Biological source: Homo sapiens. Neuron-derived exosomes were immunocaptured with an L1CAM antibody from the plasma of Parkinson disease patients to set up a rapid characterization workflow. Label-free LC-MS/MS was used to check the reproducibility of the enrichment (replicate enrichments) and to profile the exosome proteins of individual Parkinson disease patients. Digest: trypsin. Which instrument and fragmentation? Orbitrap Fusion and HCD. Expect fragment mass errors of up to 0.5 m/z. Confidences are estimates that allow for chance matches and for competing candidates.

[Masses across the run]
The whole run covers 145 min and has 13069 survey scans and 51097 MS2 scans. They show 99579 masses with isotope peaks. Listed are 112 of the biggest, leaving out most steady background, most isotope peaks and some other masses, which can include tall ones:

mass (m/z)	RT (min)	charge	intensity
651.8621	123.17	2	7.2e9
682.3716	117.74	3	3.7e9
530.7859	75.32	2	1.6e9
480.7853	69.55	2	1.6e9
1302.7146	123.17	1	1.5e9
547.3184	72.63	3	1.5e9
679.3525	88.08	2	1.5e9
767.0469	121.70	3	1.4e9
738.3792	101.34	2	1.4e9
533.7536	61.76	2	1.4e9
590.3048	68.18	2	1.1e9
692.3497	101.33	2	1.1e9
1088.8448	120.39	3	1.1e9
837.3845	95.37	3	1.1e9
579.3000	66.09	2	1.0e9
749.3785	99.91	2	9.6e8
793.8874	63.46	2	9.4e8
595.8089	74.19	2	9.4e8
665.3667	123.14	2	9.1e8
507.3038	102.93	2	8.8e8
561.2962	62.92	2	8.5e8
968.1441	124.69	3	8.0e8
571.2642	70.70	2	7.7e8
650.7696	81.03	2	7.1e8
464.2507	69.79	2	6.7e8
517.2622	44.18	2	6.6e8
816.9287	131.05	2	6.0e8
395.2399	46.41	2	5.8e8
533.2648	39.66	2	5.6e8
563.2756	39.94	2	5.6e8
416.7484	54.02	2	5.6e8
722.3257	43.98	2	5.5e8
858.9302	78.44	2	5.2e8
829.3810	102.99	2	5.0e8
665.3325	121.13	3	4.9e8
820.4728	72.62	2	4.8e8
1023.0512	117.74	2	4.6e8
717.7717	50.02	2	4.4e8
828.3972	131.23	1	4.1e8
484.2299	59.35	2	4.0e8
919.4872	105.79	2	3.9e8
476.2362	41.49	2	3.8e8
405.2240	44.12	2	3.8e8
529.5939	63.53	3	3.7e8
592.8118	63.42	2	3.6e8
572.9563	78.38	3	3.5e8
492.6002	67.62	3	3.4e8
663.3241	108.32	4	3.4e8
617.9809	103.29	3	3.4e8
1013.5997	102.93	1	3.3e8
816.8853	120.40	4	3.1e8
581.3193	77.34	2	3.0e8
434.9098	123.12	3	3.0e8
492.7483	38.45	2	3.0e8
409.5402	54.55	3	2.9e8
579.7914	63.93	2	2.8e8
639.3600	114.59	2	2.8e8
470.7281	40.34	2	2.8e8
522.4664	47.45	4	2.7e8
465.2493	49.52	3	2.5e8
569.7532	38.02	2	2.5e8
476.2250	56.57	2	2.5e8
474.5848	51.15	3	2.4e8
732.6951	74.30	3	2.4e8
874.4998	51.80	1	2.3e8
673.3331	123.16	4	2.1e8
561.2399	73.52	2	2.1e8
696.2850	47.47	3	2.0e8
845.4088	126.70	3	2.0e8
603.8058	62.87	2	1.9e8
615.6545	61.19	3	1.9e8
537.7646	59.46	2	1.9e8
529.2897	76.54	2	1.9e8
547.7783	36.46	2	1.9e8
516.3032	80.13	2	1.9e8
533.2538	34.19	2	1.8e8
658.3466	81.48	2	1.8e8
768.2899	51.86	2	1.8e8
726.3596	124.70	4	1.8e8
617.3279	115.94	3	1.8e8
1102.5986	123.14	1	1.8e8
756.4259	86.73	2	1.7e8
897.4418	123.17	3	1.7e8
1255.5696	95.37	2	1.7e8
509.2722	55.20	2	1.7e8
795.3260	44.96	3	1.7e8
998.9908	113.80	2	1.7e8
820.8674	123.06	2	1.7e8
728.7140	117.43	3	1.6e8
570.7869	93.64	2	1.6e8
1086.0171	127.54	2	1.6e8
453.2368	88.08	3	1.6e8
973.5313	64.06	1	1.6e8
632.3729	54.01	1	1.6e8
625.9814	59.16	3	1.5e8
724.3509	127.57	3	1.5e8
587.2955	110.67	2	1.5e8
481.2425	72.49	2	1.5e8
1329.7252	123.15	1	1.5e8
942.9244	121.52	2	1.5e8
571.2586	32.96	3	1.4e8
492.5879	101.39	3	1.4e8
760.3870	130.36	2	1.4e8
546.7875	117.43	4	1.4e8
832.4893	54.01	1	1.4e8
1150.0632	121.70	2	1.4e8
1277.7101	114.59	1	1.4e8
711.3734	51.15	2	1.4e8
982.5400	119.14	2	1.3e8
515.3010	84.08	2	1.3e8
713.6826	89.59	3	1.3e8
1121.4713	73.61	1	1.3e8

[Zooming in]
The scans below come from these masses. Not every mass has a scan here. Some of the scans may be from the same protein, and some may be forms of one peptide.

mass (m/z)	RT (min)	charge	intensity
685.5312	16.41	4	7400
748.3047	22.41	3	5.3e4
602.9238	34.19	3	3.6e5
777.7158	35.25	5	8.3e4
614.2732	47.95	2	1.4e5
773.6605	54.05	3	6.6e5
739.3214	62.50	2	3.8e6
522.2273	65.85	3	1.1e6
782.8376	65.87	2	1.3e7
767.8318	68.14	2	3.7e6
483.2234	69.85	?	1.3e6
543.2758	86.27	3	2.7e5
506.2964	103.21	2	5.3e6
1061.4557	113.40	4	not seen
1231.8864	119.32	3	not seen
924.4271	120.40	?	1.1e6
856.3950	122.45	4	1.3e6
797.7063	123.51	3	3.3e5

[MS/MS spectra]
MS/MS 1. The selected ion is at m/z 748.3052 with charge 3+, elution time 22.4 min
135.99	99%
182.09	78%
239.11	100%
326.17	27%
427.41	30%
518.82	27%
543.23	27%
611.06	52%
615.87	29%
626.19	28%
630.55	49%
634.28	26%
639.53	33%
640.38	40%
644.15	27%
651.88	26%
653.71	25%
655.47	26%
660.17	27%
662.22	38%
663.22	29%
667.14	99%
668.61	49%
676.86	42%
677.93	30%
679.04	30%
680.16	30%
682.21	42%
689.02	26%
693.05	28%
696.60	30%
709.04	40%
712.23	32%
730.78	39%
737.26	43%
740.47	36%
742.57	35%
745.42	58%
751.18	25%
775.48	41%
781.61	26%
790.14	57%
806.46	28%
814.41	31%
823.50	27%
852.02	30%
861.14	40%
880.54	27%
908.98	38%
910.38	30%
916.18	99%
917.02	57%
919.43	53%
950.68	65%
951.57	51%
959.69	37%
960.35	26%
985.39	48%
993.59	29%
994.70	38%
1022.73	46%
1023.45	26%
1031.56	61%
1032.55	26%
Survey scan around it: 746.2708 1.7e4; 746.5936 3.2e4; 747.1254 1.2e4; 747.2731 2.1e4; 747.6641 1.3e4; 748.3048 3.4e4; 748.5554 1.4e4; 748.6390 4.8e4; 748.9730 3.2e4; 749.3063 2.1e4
Peak assignments:
| m/z | ion |
|---|---|
| 182.09 | y1 +Y |
| 239.11 | y2 +G |
| 326.17 | y3 +S |
| 1023.45 | y11 |
| 751.18 | b16^2+ |
| 823.50 | b18^2+ +GS |
| 852.02 | b19^2+ +G |
| 916.18 | b20^2+ +Q |
| 959.69 | b21^2+ +S |
| 1031.56 | b23^2+ +SG |
| 135.99 | imm Y |
Ranking:
* HGSGSGQSSSYGQHGSGSGQSSGY - 99%
Protein: Hornerin (HRNR, Q86YZ3), a common contaminant

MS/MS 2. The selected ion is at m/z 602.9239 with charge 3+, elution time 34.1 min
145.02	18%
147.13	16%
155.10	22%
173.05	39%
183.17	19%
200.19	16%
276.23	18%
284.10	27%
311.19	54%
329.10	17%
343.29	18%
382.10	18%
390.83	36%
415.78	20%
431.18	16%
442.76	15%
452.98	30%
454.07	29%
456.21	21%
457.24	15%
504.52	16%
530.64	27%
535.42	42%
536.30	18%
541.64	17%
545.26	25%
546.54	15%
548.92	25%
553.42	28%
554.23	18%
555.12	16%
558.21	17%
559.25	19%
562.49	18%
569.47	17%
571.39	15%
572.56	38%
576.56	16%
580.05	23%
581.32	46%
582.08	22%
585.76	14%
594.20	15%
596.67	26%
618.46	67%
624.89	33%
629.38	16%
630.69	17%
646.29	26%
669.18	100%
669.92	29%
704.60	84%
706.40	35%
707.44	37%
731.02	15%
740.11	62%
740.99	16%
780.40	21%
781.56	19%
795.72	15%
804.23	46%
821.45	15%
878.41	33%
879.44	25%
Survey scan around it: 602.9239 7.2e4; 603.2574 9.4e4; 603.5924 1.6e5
Peak assignments:
| m/z | ion |
|---|---|
| 276.23 | y2 +TR |
| 535.42 | y4 +C[Carbamidomethyl]V |
| 706.40 | y6 +GN |
| 821.45 | y7 +D |
| 878.41 | y8 +G |
| 504.52 | y9^2+ +E |
| 581.32 | y11^2+ +PG |
| 624.89 | y12^2+ +S |
| 173.05 | b2 +AT |
| 431.18 | b4 +EE |
| 559.25 | b5 +Q |
| 646.29 | b6 +S |
| 580.05 | b12^2+ |
| 155.10 | b2-18 |
| 284.10 | b3-18 |
| 536.30 | y4 iso1 |
Ranking:
* ATEEQSPGEGDGNC[Carbamidomethyl]VTR - 99%
Protein: Ceruloplasmin (CP, P00450)

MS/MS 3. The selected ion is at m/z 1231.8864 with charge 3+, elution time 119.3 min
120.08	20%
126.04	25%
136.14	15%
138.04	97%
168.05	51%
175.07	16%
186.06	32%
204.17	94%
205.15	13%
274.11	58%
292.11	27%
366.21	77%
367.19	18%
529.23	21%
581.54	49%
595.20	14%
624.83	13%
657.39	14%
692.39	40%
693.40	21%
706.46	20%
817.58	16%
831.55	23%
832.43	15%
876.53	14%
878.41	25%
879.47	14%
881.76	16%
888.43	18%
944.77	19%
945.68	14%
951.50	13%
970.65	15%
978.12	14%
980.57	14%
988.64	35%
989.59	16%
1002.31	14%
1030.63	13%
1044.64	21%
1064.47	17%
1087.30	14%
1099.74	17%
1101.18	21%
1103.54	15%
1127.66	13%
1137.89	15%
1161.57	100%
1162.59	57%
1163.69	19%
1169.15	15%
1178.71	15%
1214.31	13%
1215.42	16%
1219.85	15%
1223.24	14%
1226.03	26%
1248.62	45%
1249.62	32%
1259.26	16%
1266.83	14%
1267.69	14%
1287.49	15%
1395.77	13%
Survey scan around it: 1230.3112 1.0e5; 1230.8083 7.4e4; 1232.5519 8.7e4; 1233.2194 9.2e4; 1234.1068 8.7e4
Compared with scan 2, the neutral mass is about 1886.89 Da heavier. Recurring here: that scan's y6, y8 and y11^2+.
Peak assignments:
| m/z | ion |
|---|---|
| 175.07 | y1 +R |
| 706.46 | y6 |
| 878.41 | y8 +GD |
| 1064.47 | y10 +GE |
| 1161.57 | y11 +P |
| 581.54 | y11^2+ |
| 1248.62 | y12 +S |
| 529.23 | b5 |
| 692.39 | b6 +Y |
| 1103.54 | b10 |
| 831.55 | b14^2+ |
| 944.77 | b16^2+ +LL |
| 1030.63 | b18^2+ +AT |
| 951.50 | y18-18^2+ |
| 274.11 | a3 |
| 624.83 | y12^2+ or b11-18^2+ |
| 1226.03 | precursor-18^3+ |
| 136.14 | imm Y |
| 693.40 | b6 iso1 |
| 879.47 | y8 iso1 |
| 1162.59 | y11 iso1 |
| 1249.62 | y12 iso1 |
Ranking:
* ADDKVYPGEQYTYMLLATEEQSPGEGDGNC[Carbamidomethyl]VTR - 90%
Protein: Ceruloplasmin (CP, P00450)

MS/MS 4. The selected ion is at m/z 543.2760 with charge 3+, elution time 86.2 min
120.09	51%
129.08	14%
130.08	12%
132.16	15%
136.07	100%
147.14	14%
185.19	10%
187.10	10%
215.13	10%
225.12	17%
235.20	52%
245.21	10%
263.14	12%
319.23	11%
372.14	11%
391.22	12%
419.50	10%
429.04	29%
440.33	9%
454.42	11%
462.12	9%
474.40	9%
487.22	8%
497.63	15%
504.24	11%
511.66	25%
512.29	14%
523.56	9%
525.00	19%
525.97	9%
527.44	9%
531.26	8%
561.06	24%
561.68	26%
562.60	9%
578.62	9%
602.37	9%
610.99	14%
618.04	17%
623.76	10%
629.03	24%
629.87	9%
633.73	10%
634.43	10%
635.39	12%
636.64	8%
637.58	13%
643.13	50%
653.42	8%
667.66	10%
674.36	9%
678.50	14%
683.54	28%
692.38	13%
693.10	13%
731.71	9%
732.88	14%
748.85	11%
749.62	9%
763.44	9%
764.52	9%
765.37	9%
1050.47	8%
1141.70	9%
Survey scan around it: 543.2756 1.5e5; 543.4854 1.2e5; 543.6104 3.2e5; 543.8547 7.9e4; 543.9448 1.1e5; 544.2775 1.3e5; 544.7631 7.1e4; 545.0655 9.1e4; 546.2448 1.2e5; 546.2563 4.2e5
Peak assignments:
| m/z | ion |
|---|---|
| 132.16 | y1 +L |
| 245.21 | y2 +L |
| 635.39 | y6 |
| 1141.70 | y10 |
| 732.88 | y13^2+ +VSH |
| 263.14 | b2 +YV |
| 487.22 | b4 +SH |
| 763.44 | b6 +FE |
| 1050.47 | b9 +TEG |
| 643.13 | b11^2+ +PH |
| 692.38 | b12^2+ +V |
| 462.12 | b12^3+ |
| 748.85 | b13^2+ +L |
| 235.20 | a2 |
| 497.63 | y9^2+ or b8^2+ |
| 683.54 | y12^2+ or b12-18^2+ |
| 120.09 | imm F |
| 136.07 | imm Y |
Ranking:
* YVSHFETEGPHVLL - 99%
Protein: Complement C4-B (C4B, P0C0L5) (or a close relative)

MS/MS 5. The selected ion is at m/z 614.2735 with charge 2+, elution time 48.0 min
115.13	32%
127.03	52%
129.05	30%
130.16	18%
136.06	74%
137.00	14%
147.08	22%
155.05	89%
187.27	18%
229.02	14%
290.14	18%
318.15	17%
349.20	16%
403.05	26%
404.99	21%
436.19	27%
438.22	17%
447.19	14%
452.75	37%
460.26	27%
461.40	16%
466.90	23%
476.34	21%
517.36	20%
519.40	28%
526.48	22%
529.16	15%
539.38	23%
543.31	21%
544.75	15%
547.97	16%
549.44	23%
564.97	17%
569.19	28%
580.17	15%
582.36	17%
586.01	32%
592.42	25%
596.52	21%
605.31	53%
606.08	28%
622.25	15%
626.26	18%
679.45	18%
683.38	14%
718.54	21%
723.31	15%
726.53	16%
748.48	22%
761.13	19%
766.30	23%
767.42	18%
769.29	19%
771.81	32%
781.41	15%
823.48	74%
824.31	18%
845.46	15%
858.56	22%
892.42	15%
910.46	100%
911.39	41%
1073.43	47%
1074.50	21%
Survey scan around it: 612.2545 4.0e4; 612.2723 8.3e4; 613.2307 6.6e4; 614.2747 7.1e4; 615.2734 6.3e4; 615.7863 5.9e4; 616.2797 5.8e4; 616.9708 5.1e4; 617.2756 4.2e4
Peak assignments:
| m/z | ion |
|---|---|
| 349.20 | y3 +SSR |
| 436.19 | y4 +S |
| 622.25 | y5 +W |
| 679.45 | y6 +G |
| 766.30 | y7 +S |
| 823.48 | y8 +G |
| 910.46 | y9 +S |
| 318.15 | b3 +PYG |
| 404.99 | b4 +S |
| 549.44 | b6 +GS |
| 892.42 | y9-18 |
| 290.14 | a3 |
| 605.31 | precursor-18^2+ |
| 136.06 | imm Y |
| 824.31 | y8 iso1 |
| 911.39 | y9 iso1 |
Ranking:
* PYGSGSGWSSSR - 65%
* PGYSGSGWSSSR - 35%
Protein: Hornerin (HRNR, Q86YZ3), a common contaminant, if the peptide is right

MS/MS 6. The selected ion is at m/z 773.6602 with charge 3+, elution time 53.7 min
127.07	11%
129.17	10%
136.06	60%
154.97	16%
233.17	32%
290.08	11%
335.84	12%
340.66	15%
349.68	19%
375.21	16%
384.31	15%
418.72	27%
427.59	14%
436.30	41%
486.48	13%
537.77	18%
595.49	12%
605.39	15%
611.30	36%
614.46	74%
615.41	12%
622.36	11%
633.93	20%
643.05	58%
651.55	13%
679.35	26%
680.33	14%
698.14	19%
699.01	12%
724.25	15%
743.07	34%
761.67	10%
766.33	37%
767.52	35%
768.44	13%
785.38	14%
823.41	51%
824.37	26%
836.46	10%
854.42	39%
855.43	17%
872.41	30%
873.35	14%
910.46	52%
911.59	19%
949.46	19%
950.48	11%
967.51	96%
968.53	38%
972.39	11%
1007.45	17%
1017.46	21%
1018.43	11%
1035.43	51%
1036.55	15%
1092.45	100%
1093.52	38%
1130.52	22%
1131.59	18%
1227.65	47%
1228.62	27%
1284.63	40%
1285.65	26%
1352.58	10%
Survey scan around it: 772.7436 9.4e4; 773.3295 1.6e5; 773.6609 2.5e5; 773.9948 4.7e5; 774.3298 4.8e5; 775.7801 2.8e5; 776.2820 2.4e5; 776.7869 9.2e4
Peak assignments:
| m/z | ion |
|---|---|
| 436.30 | y4 |
| 622.36 | y5 +W |
| 679.35 | y6 +G |
| 766.33 | y7 +S |
| 823.41 | y8 +G |
| 910.46 | y9 +S |
| 967.51 | y10 +G |
| 1130.52 | y11 +Y |
| 1227.65 | y12 +P |
| 614.46 | y12^2+ |
| 1284.63 | y13 +G |
| 643.05 | y13^2+ |
| 724.25 | y14^2+ +Y |
| 611.30 | b7 |
| 349.68 | b8^2+ +S |
| 785.38 | b9 +S |
| 872.41 | b10 +S |
| 1035.43 | b11 +Y |
| 1092.45 | b12 +G |
| 595.49 | b13^2+ +P |
| 1352.58 | b14 +Y |
| 949.46 | y10-18 |
| 633.93 | y13-18^2+ |
| 854.42 | b10-18 |
| 1017.46 | b11-18 |
| 537.77 | b12-18^2+ |
| 1007.45 | a11 |
| 605.39 | y12-18^2+ or y5-17 |
| 136.06 | imm Y |
| 824.37 | y8 iso1 |
| 855.43 | b10-18 iso1 |
| 873.35 | b10 iso1 |
| 911.59 | y9 iso1 |
| 968.53 | y10 iso1 |
| 1036.55 | b11 iso1 |
| 1093.52 | b12 iso1 |
| 1131.59 | y11 iso1 |
| 1228.62 | y12 iso1 |
| 1285.65 | y13 iso1 |
Ranking:
* HGSGSGQSSSYGPYGSGSGWSSSR - 99%
Protein: Hornerin (HRNR, Q86YZ3), a common contaminant

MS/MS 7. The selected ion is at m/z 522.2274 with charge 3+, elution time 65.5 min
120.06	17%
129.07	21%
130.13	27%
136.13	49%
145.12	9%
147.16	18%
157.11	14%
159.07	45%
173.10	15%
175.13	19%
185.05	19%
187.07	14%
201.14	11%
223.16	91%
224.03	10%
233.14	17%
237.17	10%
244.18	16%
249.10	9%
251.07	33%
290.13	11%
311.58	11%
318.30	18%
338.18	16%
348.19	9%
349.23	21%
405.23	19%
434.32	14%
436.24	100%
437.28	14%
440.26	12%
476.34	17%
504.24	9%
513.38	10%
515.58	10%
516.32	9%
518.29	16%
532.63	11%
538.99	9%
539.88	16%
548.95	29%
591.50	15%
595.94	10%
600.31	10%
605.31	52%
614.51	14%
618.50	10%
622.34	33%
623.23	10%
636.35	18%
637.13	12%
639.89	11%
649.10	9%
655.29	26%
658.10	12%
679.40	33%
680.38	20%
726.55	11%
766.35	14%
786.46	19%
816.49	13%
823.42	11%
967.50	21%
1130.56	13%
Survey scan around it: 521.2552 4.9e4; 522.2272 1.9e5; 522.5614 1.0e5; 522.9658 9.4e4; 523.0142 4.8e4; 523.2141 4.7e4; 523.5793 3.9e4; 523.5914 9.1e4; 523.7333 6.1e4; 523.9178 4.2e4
Peak assignments:
| m/z | ion |
|---|---|
| 175.13 | y1 +R |
| 349.23 | y3 +SS |
| 436.24 | y4 +S |
| 622.34 | y5 +W |
| 679.40 | y6 +G |
| 766.35 | y7 +S |
| 823.42 | y8 +G |
| 967.50 | y10 +GS |
| 1130.56 | y11 +Y |
| 614.51 | y12^2+ +P |
| 658.10 | y13^2+ +S |
| 251.07 | b2 +SY |
| 338.18 | b3 +S |
| 655.29 | b6 +PYG |
| 157.11 | y1-18 |
| 244.18 | y2-18 |
| 233.14 | b2-18 |
| 223.16 | a2 |
| 605.31 | y5-17 or y12-18^2+ |
| 516.32 | precursor-18^3+ |
| 136.13 | imm Y |
| 159.07 | imm W |
| 437.28 | y4 iso1 |
| 623.23 | y5 iso1 |
Ranking:
* SYSPYGSGSGWSSSR - 99%
Protein: Hornerin (HRNR, Q86YZ3), a common contaminant

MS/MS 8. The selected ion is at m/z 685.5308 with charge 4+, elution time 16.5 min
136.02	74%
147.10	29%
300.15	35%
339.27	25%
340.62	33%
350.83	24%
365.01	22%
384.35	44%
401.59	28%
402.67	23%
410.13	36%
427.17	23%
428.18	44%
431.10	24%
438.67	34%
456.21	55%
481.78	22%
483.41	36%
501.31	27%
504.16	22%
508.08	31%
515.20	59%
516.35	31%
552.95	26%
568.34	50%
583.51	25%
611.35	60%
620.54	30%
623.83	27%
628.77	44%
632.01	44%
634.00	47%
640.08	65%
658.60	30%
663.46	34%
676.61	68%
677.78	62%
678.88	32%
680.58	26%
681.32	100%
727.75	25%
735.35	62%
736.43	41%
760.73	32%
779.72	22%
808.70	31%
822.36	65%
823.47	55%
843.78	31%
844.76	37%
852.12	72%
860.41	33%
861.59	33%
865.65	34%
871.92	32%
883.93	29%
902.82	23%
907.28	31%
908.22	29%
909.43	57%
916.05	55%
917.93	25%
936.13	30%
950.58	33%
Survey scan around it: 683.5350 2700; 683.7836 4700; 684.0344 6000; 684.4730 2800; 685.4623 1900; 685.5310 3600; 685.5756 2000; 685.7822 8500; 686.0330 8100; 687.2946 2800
Against scan 1, this peptide measures about 496.20 Da heavier. The peaks in common include scan 1's b19^2+ and b20^2+. Moved by the same mass: scan 1's y2 to 735.35 (y7 here), y3 to 822.36 (y8 here).
Peak assignments:
| m/z | ion |
|---|---|
| 300.15 | y3 +HGS |
| 428.18 | y4 +Q |
| 515.20 | y5 +S |
| 735.35 | y7 +GY |
| 822.36 | y8 +S |
| 909.43 | y9 +S |
| 663.46 | y14^2+ |
| 760.73 | y16^2+ +HG |
| 339.27 | b4 |
| 779.72 | b17^2+ |
| 852.12 | b19^2+ +SG |
| 916.05 | b20^2+ +Q |
| 501.31 | b16^3+ or y16-18^3+ |
| 136.02 | imm Y |
Ranking:
* HGSGSGQSSSYGQHGSGSGQSSGYSQHGS - 99%
Protein: Hornerin (HRNR, Q86YZ3), a common contaminant

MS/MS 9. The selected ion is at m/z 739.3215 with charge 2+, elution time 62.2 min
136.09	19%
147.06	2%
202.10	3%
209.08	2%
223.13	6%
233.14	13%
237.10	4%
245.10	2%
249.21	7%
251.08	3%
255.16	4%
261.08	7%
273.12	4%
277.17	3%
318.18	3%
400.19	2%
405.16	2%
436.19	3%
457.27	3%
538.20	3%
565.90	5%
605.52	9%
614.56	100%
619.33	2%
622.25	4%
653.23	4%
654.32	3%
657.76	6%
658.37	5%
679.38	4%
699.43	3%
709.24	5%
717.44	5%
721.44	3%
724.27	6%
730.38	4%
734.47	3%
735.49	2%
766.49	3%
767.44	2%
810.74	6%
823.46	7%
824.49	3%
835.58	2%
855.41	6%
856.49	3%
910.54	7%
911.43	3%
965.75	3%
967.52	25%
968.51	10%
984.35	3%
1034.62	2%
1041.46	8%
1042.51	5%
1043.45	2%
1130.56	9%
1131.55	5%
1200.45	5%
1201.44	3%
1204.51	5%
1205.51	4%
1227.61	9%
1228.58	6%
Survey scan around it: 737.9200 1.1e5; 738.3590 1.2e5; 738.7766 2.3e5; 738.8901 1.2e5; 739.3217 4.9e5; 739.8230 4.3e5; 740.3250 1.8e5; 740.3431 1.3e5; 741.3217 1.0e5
Against scan 7, this peptide measures about 87.03 Da lighter. Recurring here: that scan's y4, y5, y6, y7, y8, y10, y11 and y12^2+. Moved by the same mass: scan 7's b3 to 251.08 (b2 here).
Peak assignments:
| m/z | ion |
|---|---|
| 436.19 | y4 |
| 622.25 | y5 +W |
| 679.38 | y6 +G |
| 766.49 | y7 +S |
| 823.46 | y8 +G |
| 910.54 | y9 +S |
| 967.52 | y10 +G |
| 1130.56 | y11 +Y |
| 1227.61 | y12 +P |
| 614.56 | y12^2+ |
| 251.08 | b2 +YS |
| 1042.51 | b10 |
| 245.10 | y2-17 |
| 605.52 | y12-18^2+ |
| 233.14 | b2-18 |
| 223.13 | a2 |
| 730.38 | precursor-18^2+ |
| 824.49 | y8 iso1 |
| 911.43 | y9 iso1 |
| 968.51 | y10 iso1 |
| 1043.45 | b10 iso1 |
| 1131.55 | y11 iso1 |
| 1228.58 | y12 iso1 |
Ranking:
* YSPYGSGSGWSSSR - 99%
Protein: Hornerin (HRNR, Q86YZ3), a common contaminant

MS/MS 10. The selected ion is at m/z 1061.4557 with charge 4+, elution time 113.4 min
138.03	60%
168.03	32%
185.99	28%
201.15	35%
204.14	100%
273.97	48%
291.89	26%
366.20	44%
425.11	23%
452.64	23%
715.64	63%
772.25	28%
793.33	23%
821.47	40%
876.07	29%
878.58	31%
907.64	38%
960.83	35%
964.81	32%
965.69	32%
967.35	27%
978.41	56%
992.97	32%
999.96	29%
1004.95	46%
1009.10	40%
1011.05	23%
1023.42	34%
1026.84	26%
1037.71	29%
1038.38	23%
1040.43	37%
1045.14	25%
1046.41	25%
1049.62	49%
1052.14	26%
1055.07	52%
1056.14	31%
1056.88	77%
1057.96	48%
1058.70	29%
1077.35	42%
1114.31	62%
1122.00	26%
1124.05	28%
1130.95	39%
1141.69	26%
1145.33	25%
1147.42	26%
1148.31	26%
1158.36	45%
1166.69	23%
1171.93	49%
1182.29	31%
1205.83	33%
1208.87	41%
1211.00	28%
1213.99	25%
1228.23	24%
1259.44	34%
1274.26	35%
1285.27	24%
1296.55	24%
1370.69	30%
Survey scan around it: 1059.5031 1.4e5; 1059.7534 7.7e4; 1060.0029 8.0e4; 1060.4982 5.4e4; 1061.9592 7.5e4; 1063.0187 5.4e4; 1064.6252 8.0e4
Peak assignments:
| m/z | ion |
|---|---|
| 978.41 | y7 |
| 999.96 | y16^2+ |
| 366.20 | b6^2+ |
| 772.25 | b13^2+ |
| 1259.44 | b22^2+ |
Ranking:
* KC[Carbamidomethyl]DPTEVELDN[Deamidated]QIVTATQSNIC[Carbamidomethyl]DEDSATETC[Carbamidomethyl]YTYDR - 15%
* KC[Carbamidomethyl]DPTEVELDNQIVTATQSNIC[Carbamidomethyl]DEDSATETC[Carbamidomethyl]YTYDR isolated at M+1 - 5%
* KC[Carbamidomethyl]DPTEVELDNQIVTATQSN[Deamidated]IC[Carbamidomethyl]DEDSATETC[Carbamidomethyl]YTYDR - 5%
* KC[Carbamidomethyl]DPTEVELDNQ[Deamidated]IVTATQSNIC[Carbamidomethyl]DEDSATETC[Carbamidomethyl]YTYDR - 5%
Protein: Immunoglobulin J chain (JCHAIN, P01591), if the peptide is right

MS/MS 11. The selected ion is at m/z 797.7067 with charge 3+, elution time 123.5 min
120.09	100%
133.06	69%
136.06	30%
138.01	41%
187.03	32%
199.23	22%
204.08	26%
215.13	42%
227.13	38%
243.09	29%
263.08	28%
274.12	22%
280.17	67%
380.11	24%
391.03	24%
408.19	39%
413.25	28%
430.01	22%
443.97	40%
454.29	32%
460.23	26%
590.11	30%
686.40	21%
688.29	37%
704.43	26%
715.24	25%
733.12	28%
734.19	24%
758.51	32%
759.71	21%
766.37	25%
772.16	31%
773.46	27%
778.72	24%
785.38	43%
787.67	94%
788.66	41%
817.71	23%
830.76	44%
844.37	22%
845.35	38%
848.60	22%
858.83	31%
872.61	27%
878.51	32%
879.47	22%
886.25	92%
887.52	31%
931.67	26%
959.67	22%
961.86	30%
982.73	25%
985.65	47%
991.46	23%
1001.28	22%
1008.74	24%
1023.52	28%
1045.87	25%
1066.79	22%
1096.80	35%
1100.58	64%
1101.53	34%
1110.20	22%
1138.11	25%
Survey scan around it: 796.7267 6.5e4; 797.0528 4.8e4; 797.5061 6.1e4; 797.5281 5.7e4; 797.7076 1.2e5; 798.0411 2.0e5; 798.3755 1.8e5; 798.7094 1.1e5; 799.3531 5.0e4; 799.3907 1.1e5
Peak assignments:
| m/z | ion |
|---|---|
| 133.06 | y1 +N |
| 280.17 | y2 +F |
| 408.19 | y3 +Q |
| 199.23 | b2 +TP |
| 688.29 | b6 |
| 985.65 | b9 +VVV |
| 1100.58 | b10 +D |
| 878.51 | b16^2+ |
| 263.08 | y2-17 |
| 120.09 | imm F |
| 1101.53 | b10 iso1 |
Ranking:
* TPEVTC[Carbamidomethyl]VVVDVSQEDPEVQFN - 99%
Protein: Immunoglobulin heavy constant gamma 4 (IGHG4, P01861)

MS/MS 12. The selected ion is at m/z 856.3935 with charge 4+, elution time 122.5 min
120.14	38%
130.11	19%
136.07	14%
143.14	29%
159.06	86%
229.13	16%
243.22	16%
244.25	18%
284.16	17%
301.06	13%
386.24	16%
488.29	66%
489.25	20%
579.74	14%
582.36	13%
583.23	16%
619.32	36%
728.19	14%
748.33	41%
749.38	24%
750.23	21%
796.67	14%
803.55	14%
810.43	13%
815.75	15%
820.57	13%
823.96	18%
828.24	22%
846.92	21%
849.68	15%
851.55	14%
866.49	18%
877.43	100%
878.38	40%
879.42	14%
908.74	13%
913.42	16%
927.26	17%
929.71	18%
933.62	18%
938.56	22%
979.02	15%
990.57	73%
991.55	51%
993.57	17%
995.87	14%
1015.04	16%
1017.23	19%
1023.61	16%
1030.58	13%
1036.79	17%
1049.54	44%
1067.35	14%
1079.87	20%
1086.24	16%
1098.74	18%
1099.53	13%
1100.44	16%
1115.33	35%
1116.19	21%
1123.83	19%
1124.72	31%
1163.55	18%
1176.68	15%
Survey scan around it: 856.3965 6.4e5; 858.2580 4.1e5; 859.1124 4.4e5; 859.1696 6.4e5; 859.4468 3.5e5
Peak assignments:
| m/z | ion |
|---|---|
| 488.29 | y4 |
| 619.32 | y5 +M |
| 748.33 | y6 +E |
| 877.43 | y7 +E |
| 990.57 | y8 +I |
| 1176.68 | y9 +W |
| 846.92 | y14^2+ |
| 1023.61 | b19^2+ |
| 1115.33 | b21-18^2+ |
| 143.14 | a2 |
| 386.24 | a5 |
| 136.07 | imm Y |
| 159.06 | imm W |
| 489.25 | y4 iso1 |
| 749.38 | y6 iso1 |
| 878.38 | y7 iso1 |
| 991.55 | y8 iso1 |
Ranking:
* GLDGATYDLEGHPQYLLDSNSWIEEMPSER - 90%
Protein: Complement C4-B (C4B, P0C0L5) (or a close relative)

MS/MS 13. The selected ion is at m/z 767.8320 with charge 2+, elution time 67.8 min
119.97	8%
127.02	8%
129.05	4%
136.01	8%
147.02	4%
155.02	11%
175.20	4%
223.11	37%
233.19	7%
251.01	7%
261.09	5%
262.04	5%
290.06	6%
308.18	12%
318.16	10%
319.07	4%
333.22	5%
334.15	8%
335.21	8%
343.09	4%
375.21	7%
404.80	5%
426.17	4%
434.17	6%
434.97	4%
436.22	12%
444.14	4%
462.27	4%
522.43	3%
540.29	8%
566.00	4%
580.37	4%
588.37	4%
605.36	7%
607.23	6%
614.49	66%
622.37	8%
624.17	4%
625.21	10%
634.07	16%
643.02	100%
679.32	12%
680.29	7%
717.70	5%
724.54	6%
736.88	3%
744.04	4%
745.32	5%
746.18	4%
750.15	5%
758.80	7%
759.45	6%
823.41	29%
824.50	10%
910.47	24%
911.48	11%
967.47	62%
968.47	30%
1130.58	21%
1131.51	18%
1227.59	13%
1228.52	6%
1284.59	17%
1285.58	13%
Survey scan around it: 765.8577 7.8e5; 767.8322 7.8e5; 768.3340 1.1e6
Relative to scan 6, this peptide measures about 784.31 Da lighter. Shared peaks include that scan's y9, y10, y11, y12, y12^2+, y13, y13^2+ and y14^2+. Shifted by that mass: scan 6's b11 to 251.01 (b2 here), b12 to 308.18 (b3 here).
Peak assignments:
| m/z | ion |
|---|---|
| 175.20 | y1 +R |
| 436.22 | y4 +SSS |
| 622.37 | y5 +W |
| 679.32 | y6 +G |
| 823.41 | y8 +GS |
| 910.47 | y9 +S |
| 967.47 | y10 +G |
| 1130.58 | y11 +Y |
| 566.00 | y11^2+ |
| 1227.59 | y12 +P |
| 614.49 | y12^2+ |
| 1284.59 | y13 +G |
| 643.02 | y13^2+ |
| 724.54 | y14^2+ +Y |
| 251.01 | b2 +SY |
| 308.18 | b3 +G |
| 625.21 | b6 +PYG |
| 634.07 | y13-18^2+ |
| 233.19 | b2-18 |
| 290.06 | b3-18 |
| 607.23 | b6-18 |
| 223.11 | a2 |
| 540.29 | a5 |
| 136.01 | imm Y |
| 824.50 | y8 iso1 |
| 911.48 | y9 iso1 |
| 968.47 | y10 iso1 |
| 1131.51 | y11 iso1 |
| 1228.52 | y12 iso1 |
| 1285.58 | y13 iso1 |
Ranking:
* SYGPYGSGSGWSSSR - 99%
Protein: Hornerin (HRNR, Q86YZ3), a common contaminant

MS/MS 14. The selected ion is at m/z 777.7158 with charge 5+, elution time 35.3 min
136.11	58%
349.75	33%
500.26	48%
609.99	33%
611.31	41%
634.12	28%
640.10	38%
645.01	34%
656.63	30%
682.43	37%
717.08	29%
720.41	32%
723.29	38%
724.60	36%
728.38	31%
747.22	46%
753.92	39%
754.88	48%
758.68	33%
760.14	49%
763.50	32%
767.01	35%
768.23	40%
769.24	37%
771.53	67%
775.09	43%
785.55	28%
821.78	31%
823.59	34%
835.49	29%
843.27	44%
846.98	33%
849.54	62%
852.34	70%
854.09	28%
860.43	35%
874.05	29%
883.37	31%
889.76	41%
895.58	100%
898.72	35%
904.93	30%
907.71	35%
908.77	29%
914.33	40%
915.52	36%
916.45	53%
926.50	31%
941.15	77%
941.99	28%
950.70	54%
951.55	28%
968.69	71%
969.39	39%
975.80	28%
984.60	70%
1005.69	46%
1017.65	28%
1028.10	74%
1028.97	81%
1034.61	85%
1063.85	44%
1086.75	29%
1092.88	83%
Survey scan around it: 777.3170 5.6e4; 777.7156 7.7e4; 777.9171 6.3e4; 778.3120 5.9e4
Peak assignments:
| m/z | ion |
|---|---|
| 500.26 | y4 |
| 720.41 | y6 +GY |
| 835.49 | y7 +D |
| 1028.10 | y20^2+ |
| 349.75 | b8^2+ |
| 785.55 | b9 +S |
| 823.59 | b18^2+ |
| 1017.65 | b33^3+ |
| 634.12 | b21-18^3+ |
| 136.11 | imm Y |
Ranking:
* HGSGSGQSSSYGQHGSGSGQSSGYSQHGSGSGQDGYSYCK - 90%
Protein: Hornerin (HRNR, Q86YZ3), a common contaminant

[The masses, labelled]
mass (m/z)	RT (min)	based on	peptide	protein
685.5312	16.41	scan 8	HGSGSGQSSSYGQHGSGSGQSSGYSQHGS	HRNR, a contaminant
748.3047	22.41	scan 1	HGSGSGQSSSYGQHGSGSGQSSGY	HRNR, a contaminant
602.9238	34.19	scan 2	ATEEQSPGEGDGNC[Carbamidomethyl]VTR	CP
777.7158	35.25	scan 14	HGSGSGQSSSYGQHGSGSGQSSGYSQHGSGSGQDGYSYCK	HRNR, a contaminant
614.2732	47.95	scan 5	PYGSGSGWSSSR (uncertain)	HRNR, a contaminant, if the peptide is right
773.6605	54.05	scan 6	HGSGSGQSSSYGPYGSGSGWSSSR	HRNR, a contaminant
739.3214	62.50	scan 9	YSPYGSGSGWSSSR	HRNR, a contaminant
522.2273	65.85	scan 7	SYSPYGSGSGWSSSR	HRNR, a contaminant
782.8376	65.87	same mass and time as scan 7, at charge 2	SYSPYGSGSGWSSSR	HRNR, a contaminant
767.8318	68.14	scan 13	SYGPYGSGSGWSSSR	HRNR, a contaminant
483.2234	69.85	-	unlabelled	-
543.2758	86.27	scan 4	YVSHFETEGPHVLL	C4B (or a close relative)
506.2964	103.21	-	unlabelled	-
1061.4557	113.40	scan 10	KC[Carbamidomethyl]DPTEVELDN[Deamidated]QIVTATQSNIC[Carbamidomethyl]DEDSATETC[Carbamidomethyl]YTYDR (only a guess)	JCHAIN, if the peptide is right
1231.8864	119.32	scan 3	ADDKVYPGEQYTYMLLATEEQSPGEGDGNC[Carbamidomethyl]VTR	CP
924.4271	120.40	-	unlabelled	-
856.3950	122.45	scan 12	GLDGATYDLEGHPQYLLDSNSWIEEMPSER	C4B (or a close relative)
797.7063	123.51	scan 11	TPEVTC[Carbamidomethyl]VVVDVSQEDPEVQFN	IGHG4

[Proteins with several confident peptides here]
- Scans 1, 6, 7, 8, 9, 13 and 14: 7 peptides of Hornerin (HRNR, Q86YZ3), a common contaminant. These scans cover residues 1493-1507, 1954-1977 and 2775-2814 of its 2850 residues. Scan 5 may belong here too.
- Scans 2 and 3: 2 peptides of Ceruloplasmin (CP, P00450). These scans cover residues 145-177 of its 1065 residues.
- Scans 4 and 12: 2 peptides of Complement C4-B (C4B, P0C0L5). These scans cover residues 1511-1524 and 1687-1716 of its 1744 residues. Each could also come from a close relative.